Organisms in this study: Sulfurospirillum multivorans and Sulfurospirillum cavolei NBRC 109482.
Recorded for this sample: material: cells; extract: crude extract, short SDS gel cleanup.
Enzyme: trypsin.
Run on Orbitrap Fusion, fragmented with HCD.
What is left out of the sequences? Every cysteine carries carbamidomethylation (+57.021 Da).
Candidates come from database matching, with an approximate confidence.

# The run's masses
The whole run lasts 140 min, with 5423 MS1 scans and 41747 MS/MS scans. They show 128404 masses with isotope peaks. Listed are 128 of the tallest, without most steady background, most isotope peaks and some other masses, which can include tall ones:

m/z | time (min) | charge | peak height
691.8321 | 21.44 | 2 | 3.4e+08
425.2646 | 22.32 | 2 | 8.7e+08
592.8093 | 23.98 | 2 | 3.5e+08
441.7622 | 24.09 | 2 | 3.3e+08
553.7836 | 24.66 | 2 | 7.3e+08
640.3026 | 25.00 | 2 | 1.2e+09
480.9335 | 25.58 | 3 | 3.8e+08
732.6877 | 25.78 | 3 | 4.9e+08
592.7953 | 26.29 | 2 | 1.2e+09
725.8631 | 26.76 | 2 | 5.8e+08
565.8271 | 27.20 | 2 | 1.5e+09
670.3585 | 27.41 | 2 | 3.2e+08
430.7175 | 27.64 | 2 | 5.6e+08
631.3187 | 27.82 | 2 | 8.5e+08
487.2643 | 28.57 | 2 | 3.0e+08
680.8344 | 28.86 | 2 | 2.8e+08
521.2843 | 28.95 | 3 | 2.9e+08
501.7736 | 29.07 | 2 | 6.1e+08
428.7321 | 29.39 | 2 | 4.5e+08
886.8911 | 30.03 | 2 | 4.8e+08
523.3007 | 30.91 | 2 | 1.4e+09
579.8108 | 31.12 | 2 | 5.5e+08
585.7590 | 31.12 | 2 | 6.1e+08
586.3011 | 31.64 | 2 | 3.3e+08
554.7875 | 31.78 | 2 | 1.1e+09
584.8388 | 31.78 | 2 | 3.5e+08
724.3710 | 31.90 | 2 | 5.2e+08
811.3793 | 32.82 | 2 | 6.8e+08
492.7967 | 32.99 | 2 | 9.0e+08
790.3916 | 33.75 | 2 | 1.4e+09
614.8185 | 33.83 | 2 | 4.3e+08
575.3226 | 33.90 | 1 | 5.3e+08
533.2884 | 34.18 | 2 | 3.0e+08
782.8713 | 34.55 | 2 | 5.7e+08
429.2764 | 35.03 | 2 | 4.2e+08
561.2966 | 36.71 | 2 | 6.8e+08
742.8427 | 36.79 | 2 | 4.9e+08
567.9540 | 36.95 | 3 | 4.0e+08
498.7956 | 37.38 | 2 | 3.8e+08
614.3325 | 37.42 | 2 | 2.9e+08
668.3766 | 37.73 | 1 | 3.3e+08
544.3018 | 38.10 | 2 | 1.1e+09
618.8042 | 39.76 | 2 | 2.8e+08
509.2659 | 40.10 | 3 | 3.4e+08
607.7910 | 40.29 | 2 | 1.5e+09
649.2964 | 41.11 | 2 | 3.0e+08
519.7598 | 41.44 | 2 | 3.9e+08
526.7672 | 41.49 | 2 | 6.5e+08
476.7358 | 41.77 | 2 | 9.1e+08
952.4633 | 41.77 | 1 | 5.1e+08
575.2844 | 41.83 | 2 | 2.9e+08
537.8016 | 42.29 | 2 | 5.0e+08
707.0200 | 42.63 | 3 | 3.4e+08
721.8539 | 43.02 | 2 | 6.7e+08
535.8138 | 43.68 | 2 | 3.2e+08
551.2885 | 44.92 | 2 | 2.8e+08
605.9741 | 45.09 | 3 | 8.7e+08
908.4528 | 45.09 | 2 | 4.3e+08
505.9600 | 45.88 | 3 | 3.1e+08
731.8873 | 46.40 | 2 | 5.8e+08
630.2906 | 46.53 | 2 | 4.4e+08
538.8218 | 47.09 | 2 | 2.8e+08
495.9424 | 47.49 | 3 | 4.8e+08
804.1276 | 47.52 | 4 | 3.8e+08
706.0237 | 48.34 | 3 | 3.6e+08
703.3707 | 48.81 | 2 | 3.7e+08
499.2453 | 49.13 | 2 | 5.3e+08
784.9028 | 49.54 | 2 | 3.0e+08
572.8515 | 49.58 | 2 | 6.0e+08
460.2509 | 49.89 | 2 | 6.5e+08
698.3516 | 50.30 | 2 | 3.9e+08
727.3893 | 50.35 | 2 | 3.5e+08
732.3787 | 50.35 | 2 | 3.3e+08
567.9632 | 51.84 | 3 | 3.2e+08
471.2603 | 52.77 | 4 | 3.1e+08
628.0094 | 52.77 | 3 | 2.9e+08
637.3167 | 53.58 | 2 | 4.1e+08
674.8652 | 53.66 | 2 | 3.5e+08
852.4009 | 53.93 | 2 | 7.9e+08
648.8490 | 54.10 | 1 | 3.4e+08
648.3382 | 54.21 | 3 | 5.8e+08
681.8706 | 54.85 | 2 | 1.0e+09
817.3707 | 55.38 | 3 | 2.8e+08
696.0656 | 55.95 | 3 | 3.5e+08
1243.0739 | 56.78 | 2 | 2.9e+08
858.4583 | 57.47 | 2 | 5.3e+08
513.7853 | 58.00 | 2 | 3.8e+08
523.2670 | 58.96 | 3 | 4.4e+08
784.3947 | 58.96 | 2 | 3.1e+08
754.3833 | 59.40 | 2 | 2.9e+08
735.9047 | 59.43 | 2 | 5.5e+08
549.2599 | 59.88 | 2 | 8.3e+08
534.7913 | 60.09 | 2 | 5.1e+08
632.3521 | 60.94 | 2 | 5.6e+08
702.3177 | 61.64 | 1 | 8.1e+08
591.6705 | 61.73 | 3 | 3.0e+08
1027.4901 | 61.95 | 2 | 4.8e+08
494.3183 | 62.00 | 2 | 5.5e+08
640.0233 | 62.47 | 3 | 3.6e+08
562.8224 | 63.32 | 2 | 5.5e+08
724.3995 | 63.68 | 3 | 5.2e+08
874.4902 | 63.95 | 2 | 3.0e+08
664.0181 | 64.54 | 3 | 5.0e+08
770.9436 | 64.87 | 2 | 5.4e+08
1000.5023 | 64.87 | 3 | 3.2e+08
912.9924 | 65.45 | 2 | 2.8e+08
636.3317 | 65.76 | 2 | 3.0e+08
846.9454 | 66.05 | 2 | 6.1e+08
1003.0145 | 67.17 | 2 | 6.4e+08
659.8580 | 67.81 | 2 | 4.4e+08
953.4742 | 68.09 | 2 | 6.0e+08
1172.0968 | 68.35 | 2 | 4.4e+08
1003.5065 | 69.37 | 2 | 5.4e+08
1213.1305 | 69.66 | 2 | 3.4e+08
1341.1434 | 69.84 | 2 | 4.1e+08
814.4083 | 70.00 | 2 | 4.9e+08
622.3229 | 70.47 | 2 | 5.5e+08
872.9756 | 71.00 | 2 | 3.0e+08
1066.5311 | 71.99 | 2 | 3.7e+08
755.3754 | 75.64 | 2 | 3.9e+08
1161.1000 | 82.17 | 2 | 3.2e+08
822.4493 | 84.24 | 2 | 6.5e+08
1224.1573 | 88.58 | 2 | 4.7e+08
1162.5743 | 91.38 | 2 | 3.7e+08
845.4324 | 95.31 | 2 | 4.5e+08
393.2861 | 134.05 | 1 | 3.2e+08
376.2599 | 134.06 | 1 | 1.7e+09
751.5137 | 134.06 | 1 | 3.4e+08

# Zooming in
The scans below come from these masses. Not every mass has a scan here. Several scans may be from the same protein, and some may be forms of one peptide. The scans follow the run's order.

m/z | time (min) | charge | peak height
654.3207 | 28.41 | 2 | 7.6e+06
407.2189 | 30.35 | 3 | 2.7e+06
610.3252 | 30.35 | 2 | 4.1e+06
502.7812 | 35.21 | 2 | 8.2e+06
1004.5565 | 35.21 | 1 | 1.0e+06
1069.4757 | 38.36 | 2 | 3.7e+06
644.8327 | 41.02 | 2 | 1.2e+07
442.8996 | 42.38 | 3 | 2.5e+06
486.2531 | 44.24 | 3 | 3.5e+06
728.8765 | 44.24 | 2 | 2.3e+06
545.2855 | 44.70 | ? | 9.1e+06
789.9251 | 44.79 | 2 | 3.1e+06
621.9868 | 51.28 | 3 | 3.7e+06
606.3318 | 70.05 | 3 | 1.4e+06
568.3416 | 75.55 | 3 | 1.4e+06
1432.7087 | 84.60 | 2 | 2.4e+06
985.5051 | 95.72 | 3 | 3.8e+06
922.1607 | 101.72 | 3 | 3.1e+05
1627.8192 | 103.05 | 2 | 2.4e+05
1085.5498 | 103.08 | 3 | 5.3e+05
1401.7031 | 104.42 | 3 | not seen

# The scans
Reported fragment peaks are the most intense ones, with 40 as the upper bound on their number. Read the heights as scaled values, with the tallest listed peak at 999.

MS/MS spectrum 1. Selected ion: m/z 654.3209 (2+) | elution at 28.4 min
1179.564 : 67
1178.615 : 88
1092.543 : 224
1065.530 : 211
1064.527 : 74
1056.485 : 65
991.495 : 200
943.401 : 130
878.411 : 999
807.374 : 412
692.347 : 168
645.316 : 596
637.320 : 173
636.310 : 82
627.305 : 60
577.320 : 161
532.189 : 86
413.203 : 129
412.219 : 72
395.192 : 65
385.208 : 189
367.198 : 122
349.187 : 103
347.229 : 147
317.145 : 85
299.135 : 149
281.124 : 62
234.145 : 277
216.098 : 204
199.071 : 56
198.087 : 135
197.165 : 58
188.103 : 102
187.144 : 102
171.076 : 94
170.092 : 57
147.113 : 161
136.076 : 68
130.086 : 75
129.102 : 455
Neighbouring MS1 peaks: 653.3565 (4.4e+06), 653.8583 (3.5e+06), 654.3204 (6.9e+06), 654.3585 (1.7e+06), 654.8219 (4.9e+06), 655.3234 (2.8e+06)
Putative peptide: QSTIADDTEISK [99%]
Protein: ATP-dependent Clp protease ATP-binding subunit ClpX (clpX, A0AA86AJ81)
Ion assignments:
- 129.102: y1-H2O
- 130.086: y1-NH3
- 147.113: y1
- 188.103: a2
- 198.087: b2-H2O
- 199.071: b2-NH3
- 216.098: b2
- 234.145: y2
- 299.135: b3-H2O
- 317.145: b3
- 347.229: y3
- 412.219: b4-H2O
- 413.203: b4-NH3
- 577.320: y5
- 645.316: precursor-H2O++
- 692.347: y6
- 807.374: y7
- 878.411: y8
- 943.401: b9-H2O
- 991.495: y9
- 1056.485: b10-H2O
- 1092.543: y10
- 1179.564: y11

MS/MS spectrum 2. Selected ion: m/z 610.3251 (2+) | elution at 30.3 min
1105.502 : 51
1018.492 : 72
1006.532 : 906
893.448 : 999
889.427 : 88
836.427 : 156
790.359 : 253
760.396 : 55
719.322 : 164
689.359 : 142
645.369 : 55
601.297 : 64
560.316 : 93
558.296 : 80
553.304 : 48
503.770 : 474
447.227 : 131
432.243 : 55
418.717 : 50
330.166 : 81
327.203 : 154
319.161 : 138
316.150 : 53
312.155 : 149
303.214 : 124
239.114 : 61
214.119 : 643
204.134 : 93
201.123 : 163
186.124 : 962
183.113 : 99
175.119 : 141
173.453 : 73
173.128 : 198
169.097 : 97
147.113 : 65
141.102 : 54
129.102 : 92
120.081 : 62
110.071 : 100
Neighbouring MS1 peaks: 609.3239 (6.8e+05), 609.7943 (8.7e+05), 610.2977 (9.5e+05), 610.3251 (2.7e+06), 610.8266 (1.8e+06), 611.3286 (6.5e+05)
Putative peptide: NVLGFEQEKR [99%]
Protein: ATP-dependent Clp protease ATP-binding subunit ClpX (clpX, A0AA86AJ81)
Ion assignments:
- 120.081: immonium F
- 175.119: y1
- 186.124: a2
- 214.119: b2
- 303.214: y2
- 327.203: b3
- 418.717: y6++
- 447.227: y7++
- 503.770: y8++
- 553.304: y9++
- 560.316: y4
- 689.359: y5
- 836.427: y6
- 893.448: y7
- 1006.532: y8

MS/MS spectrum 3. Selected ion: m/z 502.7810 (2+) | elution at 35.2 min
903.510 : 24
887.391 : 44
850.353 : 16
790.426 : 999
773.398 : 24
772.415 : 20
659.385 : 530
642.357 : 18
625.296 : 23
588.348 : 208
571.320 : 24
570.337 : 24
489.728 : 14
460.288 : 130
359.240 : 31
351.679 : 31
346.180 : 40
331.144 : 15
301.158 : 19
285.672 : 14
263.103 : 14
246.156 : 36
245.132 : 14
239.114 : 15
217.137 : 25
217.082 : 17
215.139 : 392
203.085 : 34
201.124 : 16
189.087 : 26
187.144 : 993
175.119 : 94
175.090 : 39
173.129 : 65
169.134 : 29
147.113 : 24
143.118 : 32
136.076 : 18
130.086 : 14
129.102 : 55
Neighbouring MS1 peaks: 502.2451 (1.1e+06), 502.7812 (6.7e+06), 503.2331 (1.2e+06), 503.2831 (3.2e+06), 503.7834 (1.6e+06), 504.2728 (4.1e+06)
Putative peptide: TLMAQTLAR [99%]
Protein: ATP-dependent Clp protease ATP-binding subunit ClpX (clpX, A0AA86AJ81)
Ion assignments:
- 175.090: internal MA-CO
- 175.119: y1
- 187.144: a2
- 203.085: internal MA
- 215.139: b2
- 217.137: internal LM-CO
- 245.132: internal LM
- 246.156: y2
- 285.672: y5-H2O++
- 331.144: internal MAQ
- 346.180: b3
- 359.240: y3
- 460.288: y4
- 570.337: y5-H2O
- 571.320: y5-NH3
- 588.348: y5
- 642.357: y6-NH3
- 659.385: y6
- 772.415: y7-H2O
- 773.398: y7-NH3
- 790.426: y7
- 903.510: y8

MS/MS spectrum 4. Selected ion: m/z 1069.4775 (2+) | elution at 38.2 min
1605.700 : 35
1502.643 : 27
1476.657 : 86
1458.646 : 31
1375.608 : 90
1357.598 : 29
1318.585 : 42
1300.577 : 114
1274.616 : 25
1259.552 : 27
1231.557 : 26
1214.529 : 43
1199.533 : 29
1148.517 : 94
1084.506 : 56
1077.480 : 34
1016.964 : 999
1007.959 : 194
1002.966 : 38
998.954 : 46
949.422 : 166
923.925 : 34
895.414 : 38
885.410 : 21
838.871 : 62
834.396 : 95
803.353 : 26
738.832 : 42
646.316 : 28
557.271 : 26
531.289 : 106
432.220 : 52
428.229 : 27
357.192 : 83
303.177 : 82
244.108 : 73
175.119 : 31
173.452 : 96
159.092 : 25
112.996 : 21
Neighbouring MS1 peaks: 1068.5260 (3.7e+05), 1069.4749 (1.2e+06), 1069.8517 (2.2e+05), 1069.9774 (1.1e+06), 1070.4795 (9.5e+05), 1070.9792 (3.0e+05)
Putative peptide: unknown

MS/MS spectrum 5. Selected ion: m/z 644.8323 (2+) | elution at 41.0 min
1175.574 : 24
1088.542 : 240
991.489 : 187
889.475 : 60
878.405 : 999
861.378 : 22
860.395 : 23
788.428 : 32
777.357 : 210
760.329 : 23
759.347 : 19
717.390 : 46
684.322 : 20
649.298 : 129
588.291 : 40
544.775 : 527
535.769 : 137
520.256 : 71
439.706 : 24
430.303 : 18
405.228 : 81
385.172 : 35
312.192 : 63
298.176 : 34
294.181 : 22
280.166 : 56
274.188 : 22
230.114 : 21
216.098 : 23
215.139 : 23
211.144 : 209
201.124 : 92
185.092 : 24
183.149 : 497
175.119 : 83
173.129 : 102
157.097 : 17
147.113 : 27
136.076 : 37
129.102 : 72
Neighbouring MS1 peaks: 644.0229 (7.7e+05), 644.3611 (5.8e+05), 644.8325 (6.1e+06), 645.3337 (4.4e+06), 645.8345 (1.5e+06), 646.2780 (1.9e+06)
Putative peptide: LSPITQEDMVR [99%]
Protein: ATP-dependent Clp protease ATP-binding subunit ClpX (clpX, A0AA86AJ81)
Ion assignments:
- 157.097: internal SP-CO
- 173.129: a2
- 175.119: y1
- 183.149: internal PI-CO
- 185.092: internal SP
- 201.124: b2
- 211.144: internal PI
- 215.139: internal IT
- 230.114: internal TQ
- 274.188: y2
- 280.166: b3-H2O
- 294.181: internal PIT-H2O
- 298.176: b3
- 312.192: internal PIT
- 405.228: y3
- 439.706: y7++
- 520.256: y4
- 535.769: y9-H2O++
- 544.775: y9++
- 588.291: y10++
- 649.298: y5
- 684.322: internal PITQED
- 759.347: y6-H2O
- 760.329: y6-NH3
- 777.357: y6
- 860.395: y7-H2O
- 861.378: y7-NH3
- 878.405: y7
- 991.489: y8
- 1088.542: y9
- 1175.574: y10

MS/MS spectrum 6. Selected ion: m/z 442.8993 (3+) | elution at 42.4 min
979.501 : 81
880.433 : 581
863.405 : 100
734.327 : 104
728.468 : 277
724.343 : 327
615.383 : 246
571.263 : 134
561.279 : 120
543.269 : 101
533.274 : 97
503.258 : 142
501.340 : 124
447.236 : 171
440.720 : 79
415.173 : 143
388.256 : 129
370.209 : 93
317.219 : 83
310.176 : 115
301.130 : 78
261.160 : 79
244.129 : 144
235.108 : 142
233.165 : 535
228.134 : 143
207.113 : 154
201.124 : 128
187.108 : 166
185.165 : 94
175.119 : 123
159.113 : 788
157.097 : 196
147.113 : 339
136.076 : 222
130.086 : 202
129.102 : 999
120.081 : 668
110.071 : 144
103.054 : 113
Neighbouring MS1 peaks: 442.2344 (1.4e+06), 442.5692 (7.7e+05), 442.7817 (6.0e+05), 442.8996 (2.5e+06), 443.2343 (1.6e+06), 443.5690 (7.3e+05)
Putative peptide: IFSVGVYNHYK [99%]
Protein: ATP-dependent Clp protease ATP-binding subunit ClpX (clpX, A0AA86AJ81)
Ion assignments:
- 110.071: immonium H
- 120.081: immonium F
- 129.102: y1-H2O
- 130.086: y1-NH3
- 136.076: immonium Y
- 147.113: y1
- 157.097: internal VG
- 159.113: internal SV-CO
- 187.108: internal SV
- 207.113: internal FS-CO
- 233.165: a2
- 235.108: internal FS
- 244.129: internal SVG
- 261.160: b2
- 301.130: internal HY
- 310.176: y2
- 415.173: internal YNH
- 440.720: y7++
- 447.236: y3
- 543.269: y4-H2O
- 561.279: y4
- 724.343: y5
- 863.405: y7-NH3
- 880.433: y7
- 979.501: y8

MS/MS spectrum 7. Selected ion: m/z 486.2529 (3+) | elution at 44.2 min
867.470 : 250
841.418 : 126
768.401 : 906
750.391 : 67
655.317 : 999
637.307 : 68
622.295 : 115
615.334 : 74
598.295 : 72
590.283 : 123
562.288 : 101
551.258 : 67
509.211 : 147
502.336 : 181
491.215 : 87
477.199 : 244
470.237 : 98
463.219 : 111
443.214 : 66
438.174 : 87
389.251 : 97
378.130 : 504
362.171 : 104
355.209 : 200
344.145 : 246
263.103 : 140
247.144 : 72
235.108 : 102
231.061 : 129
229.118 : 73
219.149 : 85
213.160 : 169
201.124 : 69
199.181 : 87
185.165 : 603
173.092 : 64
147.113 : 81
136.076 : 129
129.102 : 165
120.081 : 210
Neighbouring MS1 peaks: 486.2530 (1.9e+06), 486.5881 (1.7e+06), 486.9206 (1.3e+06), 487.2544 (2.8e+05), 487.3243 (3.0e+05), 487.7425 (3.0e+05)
Putative peptide: VLDDFVIGQDHAK [99%]
Protein: ATP-dependent Clp protease ATP-binding subunit ClpX (clpX, A0AA86AJ81)
Ion assignments:
- 120.081: immonium F
- 129.102: y1-H2O
- 147.113: y1
- 185.165: a2
- 201.124: y2-NH3
- 213.160: b2
- 219.149: internal FV-CO
- 229.118: internal LD
- 231.061: internal DD
- 235.108: internal DF-CO
- 247.144: internal FV
- 263.103: internal DF
- 344.145: internal LDD
- 355.209: y3
- 362.171: internal DFV
- 378.130: internal DDF
- 438.174: internal GQDH
- 443.214: b4
- 470.237: y4
- 477.199: internal DDFV
- 491.215: internal LDDF
- 562.288: a5
- 590.283: b5
- 598.295: y5
- 637.307: y6-H2O
- 655.317: y6
- 750.391: y7-H2O
- 768.401: y7
- 867.470: y8

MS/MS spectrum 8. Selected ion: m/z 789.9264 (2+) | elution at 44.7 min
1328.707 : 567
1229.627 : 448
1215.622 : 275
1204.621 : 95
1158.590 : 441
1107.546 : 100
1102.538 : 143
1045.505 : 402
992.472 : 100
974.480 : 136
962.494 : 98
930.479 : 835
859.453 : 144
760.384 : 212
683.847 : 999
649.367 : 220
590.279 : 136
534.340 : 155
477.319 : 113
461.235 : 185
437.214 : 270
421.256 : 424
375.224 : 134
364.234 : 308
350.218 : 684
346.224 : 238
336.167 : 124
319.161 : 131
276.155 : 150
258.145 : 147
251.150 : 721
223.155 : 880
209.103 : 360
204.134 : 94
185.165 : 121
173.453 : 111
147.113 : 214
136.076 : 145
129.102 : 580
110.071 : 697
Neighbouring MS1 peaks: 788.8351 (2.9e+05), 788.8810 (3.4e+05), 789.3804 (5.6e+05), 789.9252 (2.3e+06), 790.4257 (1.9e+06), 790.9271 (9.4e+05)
Putative peptide: HIILQDVGIEGQEK [99%]
Protein: Molybdopterin-synthase adenylyltransferase (thiF, A0AA86AR43)
Ion assignments:
- 110.071: immonium H
- 129.102: y1-H2O
- 147.113: y1
- 223.155: a2
- 251.150: b2
- 258.145: y2-H2O
- 276.155: y2
- 346.224: b3-H2O
- 364.234: b3
- 461.235: y4
- 477.319: b4
- 590.279: y5
- 760.384: y7
- 859.453: y8
- 974.480: y9
- 1102.538: y10
- 1215.622: y11
- 1328.707: y12
Likely interfering peptide: IVHAIDPSELEVEK, 2+, precursor 789.92. Ions: b3 350.218, y3 375.224, b4 421.256, b5 534.340, b6 649.367, y8 930.479, b9 962.494, y9 1045.505, y10 1158.590, b11 1204.621, y11 1229.627

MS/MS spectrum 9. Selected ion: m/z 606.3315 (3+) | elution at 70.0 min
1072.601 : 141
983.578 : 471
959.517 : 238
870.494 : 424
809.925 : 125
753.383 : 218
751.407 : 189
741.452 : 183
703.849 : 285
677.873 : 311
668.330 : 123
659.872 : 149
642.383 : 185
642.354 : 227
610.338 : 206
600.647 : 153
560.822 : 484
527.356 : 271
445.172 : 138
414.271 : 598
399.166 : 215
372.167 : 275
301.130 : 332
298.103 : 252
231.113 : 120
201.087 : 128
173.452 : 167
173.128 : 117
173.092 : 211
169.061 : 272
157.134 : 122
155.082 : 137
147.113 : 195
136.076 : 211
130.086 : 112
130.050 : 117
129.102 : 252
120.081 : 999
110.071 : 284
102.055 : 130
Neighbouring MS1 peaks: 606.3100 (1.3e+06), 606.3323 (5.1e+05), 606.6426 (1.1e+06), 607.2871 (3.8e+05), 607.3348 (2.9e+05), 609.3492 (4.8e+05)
Putative peptide: AEQGIVFIDEIDKIAR [90%]
Protein: ATP-dependent Clp protease ATP-binding subunit ClpX (clpX, A0AA86AJ81)
Ion assignments:
- 102.055: immonium E
- 120.081: immonium F
- 173.092: a2
- 201.087: b2
- 610.338: y10++
- 659.872: y11++
- 959.517: y8
- 1072.601: y9
Likely interfering peptide: EGEFAYHIEVDLPGIK, 3+, precursor 606.31. Ions: y1 147.113, y4 414.271, y5 527.356, y6 642.383, y7 741.452, y8 870.494, y9 983.578

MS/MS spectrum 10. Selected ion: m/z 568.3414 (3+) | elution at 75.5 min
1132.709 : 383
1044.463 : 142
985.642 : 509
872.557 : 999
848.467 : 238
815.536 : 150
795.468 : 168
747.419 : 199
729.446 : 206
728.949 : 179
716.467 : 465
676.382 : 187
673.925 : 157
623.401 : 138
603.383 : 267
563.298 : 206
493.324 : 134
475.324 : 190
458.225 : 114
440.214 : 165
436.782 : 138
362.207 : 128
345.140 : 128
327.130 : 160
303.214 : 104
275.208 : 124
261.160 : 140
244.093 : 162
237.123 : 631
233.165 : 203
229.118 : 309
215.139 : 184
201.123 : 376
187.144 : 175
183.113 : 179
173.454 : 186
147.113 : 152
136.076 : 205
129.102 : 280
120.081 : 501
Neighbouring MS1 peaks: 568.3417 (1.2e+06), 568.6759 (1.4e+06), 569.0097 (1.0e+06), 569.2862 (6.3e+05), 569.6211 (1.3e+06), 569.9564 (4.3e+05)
Putative peptide: LDQTLFLGVIQSLKK [99%]
Protein: Metal-dependent hydrolase domain-containing protein (SMUL_0732, A0AA86AK42)
Ion assignments:
- 120.081: immonium F
- 129.102: y1-H2O
- 147.113: y1
- 187.144: internal TL-CO
- 201.123: a2
- 215.139: internal TL
- 229.118: b2
- 233.165: internal LF-CO
- 244.093: internal DQ
- 261.160: internal LF
- 275.208: y2
- 327.130: internal DQT-H2O
- 345.140: internal DQT
- 362.207: internal TLF
- 436.782: y8++
- 440.214: b4-H2O
- 458.225: b4
- 475.324: y4
- 493.324: y9++
- 603.383: y5
- 623.401: y11++
- 673.925: y12++
- 716.467: y6
- 728.949: y13-H2O++
- 729.446: y13-NH3++
- 795.468: y14++
- 815.536: y7
- 872.557: y8
- 985.642: y9
- 1132.709: y10

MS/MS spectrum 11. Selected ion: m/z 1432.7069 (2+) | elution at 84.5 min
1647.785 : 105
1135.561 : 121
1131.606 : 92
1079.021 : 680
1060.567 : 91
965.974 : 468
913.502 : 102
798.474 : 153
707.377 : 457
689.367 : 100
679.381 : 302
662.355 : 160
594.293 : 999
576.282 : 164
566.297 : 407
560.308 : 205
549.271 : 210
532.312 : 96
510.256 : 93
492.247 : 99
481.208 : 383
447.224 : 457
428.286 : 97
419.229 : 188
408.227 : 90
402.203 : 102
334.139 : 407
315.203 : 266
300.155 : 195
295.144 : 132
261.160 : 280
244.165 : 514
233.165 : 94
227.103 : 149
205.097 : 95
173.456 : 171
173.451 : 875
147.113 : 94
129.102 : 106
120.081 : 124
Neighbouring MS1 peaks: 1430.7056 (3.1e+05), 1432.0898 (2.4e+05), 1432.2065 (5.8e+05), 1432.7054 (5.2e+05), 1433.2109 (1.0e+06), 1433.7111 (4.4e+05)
Putative peptide: IFFGEIPEPSVSGNEEAFDQELLAPK at M+1 [99%]
Protein: ATP-dependent Clp protease ATP-binding subunit ClpX (clpX, A0AA86AJ81)
Ion assignments:
- 120.081: immonium F
- 129.102: y1-H2O
- 147.113: y1
- 205.097: internal FG
- 227.103: internal PE
- 233.165: a2
- 244.165: y2
- 261.160: b2
- 295.144: internal FF
- 300.155: internal GEI
- 315.203: y3
- 334.139: internal FGE
- 408.227: b3
- 428.286: y4
- 447.224: internal FGEI
- 481.208: internal FFGE
- 510.256: internal PEPSV
- 566.297: a5
- 576.282: b5-H2O
- 594.293: b5
- 679.381: a6
- 689.367: b6-H2O
- 707.377: b6
- 798.474: y7
- 913.502: y8
- 965.974: y18++
- 1060.567: y9
- 1079.021: y20++
- 1131.606: y10
- 1135.561: y21++
- 1647.785: y15

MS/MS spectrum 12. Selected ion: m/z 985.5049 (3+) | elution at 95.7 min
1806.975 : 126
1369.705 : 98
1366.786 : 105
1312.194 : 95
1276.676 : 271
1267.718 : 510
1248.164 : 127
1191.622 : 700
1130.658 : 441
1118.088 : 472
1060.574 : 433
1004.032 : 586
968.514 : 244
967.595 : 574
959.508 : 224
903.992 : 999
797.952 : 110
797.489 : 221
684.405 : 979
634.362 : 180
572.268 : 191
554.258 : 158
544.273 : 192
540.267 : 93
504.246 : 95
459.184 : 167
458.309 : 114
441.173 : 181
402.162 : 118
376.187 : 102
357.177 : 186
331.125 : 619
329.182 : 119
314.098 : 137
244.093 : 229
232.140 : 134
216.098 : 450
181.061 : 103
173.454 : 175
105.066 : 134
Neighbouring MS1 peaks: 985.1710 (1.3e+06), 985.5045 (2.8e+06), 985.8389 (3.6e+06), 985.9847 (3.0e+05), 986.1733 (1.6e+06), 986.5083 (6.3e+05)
Putative peptide: SQDAGLFDLAEPDDLVHYGLIPELIGR at M+1 [99%]
Protein: ATP-dependent Clp protease ATP-binding subunit ClpX (clpX, A0AA86AJ81)
Ion assignments:
- 216.098: b2
- 232.140: y2
- 244.093: internal QD
- 314.098: b3-NH3
- 331.125: b3
- 357.177: internal DAGL
- 376.187: internal LFD
- 402.162: b4
- 441.173: b5-H2O
- 458.309: y4
- 459.184: b5
- 540.267: internal PDDLV
- 544.273: a6
- 554.258: b6-H2O
- 572.268: b6
- 634.362: y11++
- 684.405: y6
- 797.489: y7
- 797.952: y14++
- 903.992: y16++
- 959.508: y17-H2O++
- 967.595: y9
- 968.514: y17++
- 1004.032: y18++
- 1060.574: y19++
- 1118.088: y20++
- 1130.658: y10
- 1191.622: y21++
- 1248.164: y22++
- 1267.718: y11
- 1276.676: y23++
- 1312.194: y24++
- 1366.786: y12
- 1369.705: y25++
- 1806.975: y16

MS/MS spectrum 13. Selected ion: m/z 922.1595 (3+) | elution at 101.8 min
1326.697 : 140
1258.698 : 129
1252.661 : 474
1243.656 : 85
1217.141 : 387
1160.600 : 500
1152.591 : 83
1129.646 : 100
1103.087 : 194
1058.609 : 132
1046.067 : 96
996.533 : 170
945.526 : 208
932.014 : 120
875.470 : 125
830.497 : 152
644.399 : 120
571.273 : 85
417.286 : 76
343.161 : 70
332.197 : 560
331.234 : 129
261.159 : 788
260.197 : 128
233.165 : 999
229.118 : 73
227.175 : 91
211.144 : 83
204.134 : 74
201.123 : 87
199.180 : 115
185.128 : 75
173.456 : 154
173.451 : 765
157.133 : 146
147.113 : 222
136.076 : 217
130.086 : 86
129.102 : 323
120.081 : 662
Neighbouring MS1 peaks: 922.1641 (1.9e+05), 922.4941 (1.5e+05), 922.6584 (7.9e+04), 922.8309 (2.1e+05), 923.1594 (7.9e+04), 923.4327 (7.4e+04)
Putative peptide: LFAIDNVELSFEKEALDSVAELAIK [99%]
Protein: ATP-dependent Clp protease ATP-binding subunit ClpX (clpX, A0AA86AJ81)
Ion assignments:
- 120.081: immonium F
- 129.102: y1-H2O
- 130.086: y1-NH3
- 147.113: y1
- 157.133: internal AI-CO
- 185.128: internal AI
- 201.123: internal LS
- 229.118: internal ID
- 233.165: a2
- 260.197: y2
- 261.159: b2
- 331.234: y3
- 332.197: b3
- 343.161: internal IDN
- 644.399: y6
- 830.497: y8
- 875.470: y16++
- 932.014: y17++
- 945.526: y9
- 996.533: y18++
- 1046.067: y19++
- 1058.609: y10
- 1103.087: y20++
- 1129.646: y11
- 1160.600: y21++
- 1217.141: y22++
- 1243.656: y23-H2O++
- 1252.661: y23++
- 1258.698: y12

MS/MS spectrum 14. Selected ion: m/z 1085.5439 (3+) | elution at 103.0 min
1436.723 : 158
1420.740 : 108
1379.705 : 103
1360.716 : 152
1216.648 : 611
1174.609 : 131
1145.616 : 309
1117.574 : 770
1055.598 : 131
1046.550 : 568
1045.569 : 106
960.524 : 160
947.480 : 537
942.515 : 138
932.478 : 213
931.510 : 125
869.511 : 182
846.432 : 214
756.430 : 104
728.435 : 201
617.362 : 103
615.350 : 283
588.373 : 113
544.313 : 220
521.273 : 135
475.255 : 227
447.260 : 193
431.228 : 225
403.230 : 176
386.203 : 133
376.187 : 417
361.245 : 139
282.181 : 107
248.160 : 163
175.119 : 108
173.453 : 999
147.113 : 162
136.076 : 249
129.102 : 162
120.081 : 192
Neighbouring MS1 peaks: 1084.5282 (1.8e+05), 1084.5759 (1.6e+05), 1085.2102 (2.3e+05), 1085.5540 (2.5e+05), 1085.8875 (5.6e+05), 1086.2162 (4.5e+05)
Putative peptide: FLDVPIAICDATSLTEAGYVGEDVENILTK at M+1 [90%]
Protein: ATP-dependent Clp protease ATP-binding subunit ClpX (clpX, A0AA86AJ81)
Ion assignments:
- 120.081: immonium F
- 129.102: y1-H2O
- 136.076: immonium Y
- 147.113: y1
- 248.160: y2
- 361.245: y3
- 376.187: b3
- 447.260: a4
- 475.255: b4
- 588.373: y5
- 756.430: b7
- 869.511: b8
- 931.510: y8
- 1117.574: y10
- 1216.648: y11
- 1379.705: y12
- 1436.723: y13
Likely interfering peptide: ALPVYAIMTLAATGSEMNGFAVVTNDTIQQK, 3+, precursor 1085.55. Ions: b3 282.181, y3 403.230, b5 544.313, b6 615.350, y5 617.362, b7 728.435, y7 846.432, y8 947.480, b9 960.524, y9 1046.550, y10 1145.616, y13 1420.740

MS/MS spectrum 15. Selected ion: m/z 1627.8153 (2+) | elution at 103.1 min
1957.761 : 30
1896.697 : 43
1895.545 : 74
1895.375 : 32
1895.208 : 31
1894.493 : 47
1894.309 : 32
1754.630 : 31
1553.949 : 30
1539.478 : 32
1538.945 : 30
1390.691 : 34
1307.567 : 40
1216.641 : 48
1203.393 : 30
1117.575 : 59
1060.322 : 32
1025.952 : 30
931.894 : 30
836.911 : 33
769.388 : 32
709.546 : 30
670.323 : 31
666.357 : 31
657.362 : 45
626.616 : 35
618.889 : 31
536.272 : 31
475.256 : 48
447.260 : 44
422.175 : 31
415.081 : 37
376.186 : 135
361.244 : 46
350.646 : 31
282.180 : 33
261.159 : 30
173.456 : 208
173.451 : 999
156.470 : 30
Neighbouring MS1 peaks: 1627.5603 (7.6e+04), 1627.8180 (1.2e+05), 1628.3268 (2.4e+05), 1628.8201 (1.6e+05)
Putative peptide: FLDVPIAICDATSLTEAGYVGEDVENILTK at M+1 [60%]
Protein: ATP-dependent Clp protease ATP-binding subunit ClpX (clpX, A0AA86AJ81), if the peptide is right
Ion assignments:
- 261.159: b2
- 361.244: y3
- 376.186: b3
- 447.260: a4
- 475.256: b4
- 1117.575: y10
- 1216.641: y11

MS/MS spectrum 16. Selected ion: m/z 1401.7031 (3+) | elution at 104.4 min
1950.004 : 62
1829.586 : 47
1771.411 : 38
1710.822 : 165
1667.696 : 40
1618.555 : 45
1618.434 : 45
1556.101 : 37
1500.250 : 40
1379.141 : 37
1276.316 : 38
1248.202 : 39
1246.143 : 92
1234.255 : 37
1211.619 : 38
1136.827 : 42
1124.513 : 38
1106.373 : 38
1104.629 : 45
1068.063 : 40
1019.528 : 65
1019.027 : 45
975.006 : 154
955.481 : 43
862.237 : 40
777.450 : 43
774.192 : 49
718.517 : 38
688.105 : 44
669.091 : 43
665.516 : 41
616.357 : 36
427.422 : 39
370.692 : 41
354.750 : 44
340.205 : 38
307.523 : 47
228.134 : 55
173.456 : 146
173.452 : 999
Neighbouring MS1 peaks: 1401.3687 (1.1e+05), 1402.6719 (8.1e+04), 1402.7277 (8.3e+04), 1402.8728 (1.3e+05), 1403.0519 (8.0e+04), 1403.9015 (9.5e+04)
Putative peptide: unassigned

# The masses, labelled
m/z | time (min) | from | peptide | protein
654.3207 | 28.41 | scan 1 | QSTIADDTEISK | clpX
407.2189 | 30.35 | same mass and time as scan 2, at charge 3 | NVLGFEQEKR | clpX
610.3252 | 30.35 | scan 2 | NVLGFEQEKR | clpX
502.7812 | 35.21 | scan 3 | TLMAQTLAR | clpX
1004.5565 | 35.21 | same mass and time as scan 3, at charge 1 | TLMAQTLAR | clpX
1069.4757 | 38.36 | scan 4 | unknown | -
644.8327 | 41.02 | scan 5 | LSPITQEDMVR | clpX
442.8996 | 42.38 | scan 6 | IFSVGVYNHYK | clpX
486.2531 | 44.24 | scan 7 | VLDDFVIGQDHAK | clpX
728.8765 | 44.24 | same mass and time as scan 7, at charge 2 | VLDDFVIGQDHAK | clpX
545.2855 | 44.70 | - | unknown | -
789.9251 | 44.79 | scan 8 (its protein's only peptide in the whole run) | HIILQDVGIEGQEK | thiF (rests on one peptide)
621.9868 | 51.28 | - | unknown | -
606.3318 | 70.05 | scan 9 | AEQGIVFIDEIDKIAR | clpX
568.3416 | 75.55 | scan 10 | LDQTLFLGVIQSLKK | Metal-dependent hydrolase domain-containing protein (A0AA86AK42)
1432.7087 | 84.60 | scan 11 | IFFGEIPEPSVSGNEEAFDQELLAPK at M+1 | clpX
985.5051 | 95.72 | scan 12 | SQDAGLFDLAEPDDLVHYGLIPELIGR at M+1 | clpX
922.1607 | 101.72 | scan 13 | LFAIDNVELSFEKEALDSVAELAIK | clpX
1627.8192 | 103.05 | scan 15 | FLDVPIAICDATSLTEAGYVGEDVENILTK at M+1 (uncertain) | clpX, if the peptide is right
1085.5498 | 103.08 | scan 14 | FLDVPIAICDATSLTEAGYVGEDVENILTK at M+1 | clpX
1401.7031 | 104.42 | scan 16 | unknown | -

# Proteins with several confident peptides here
- Scans 1, 2, 3, 5, 6, 7, 9, 11, 12, 13 and 14: 11 peptides of ATP-dependent Clp protease ATP-binding subunit ClpX (clpX, A0AA86AJ81). These scans cover residues 38-63, 68-80, 82-92, 97-108, 122-160, 172-187, 261-270, 273-299, 306-316 and 332-356 of its 410 residues. Scan 15 may belong here too.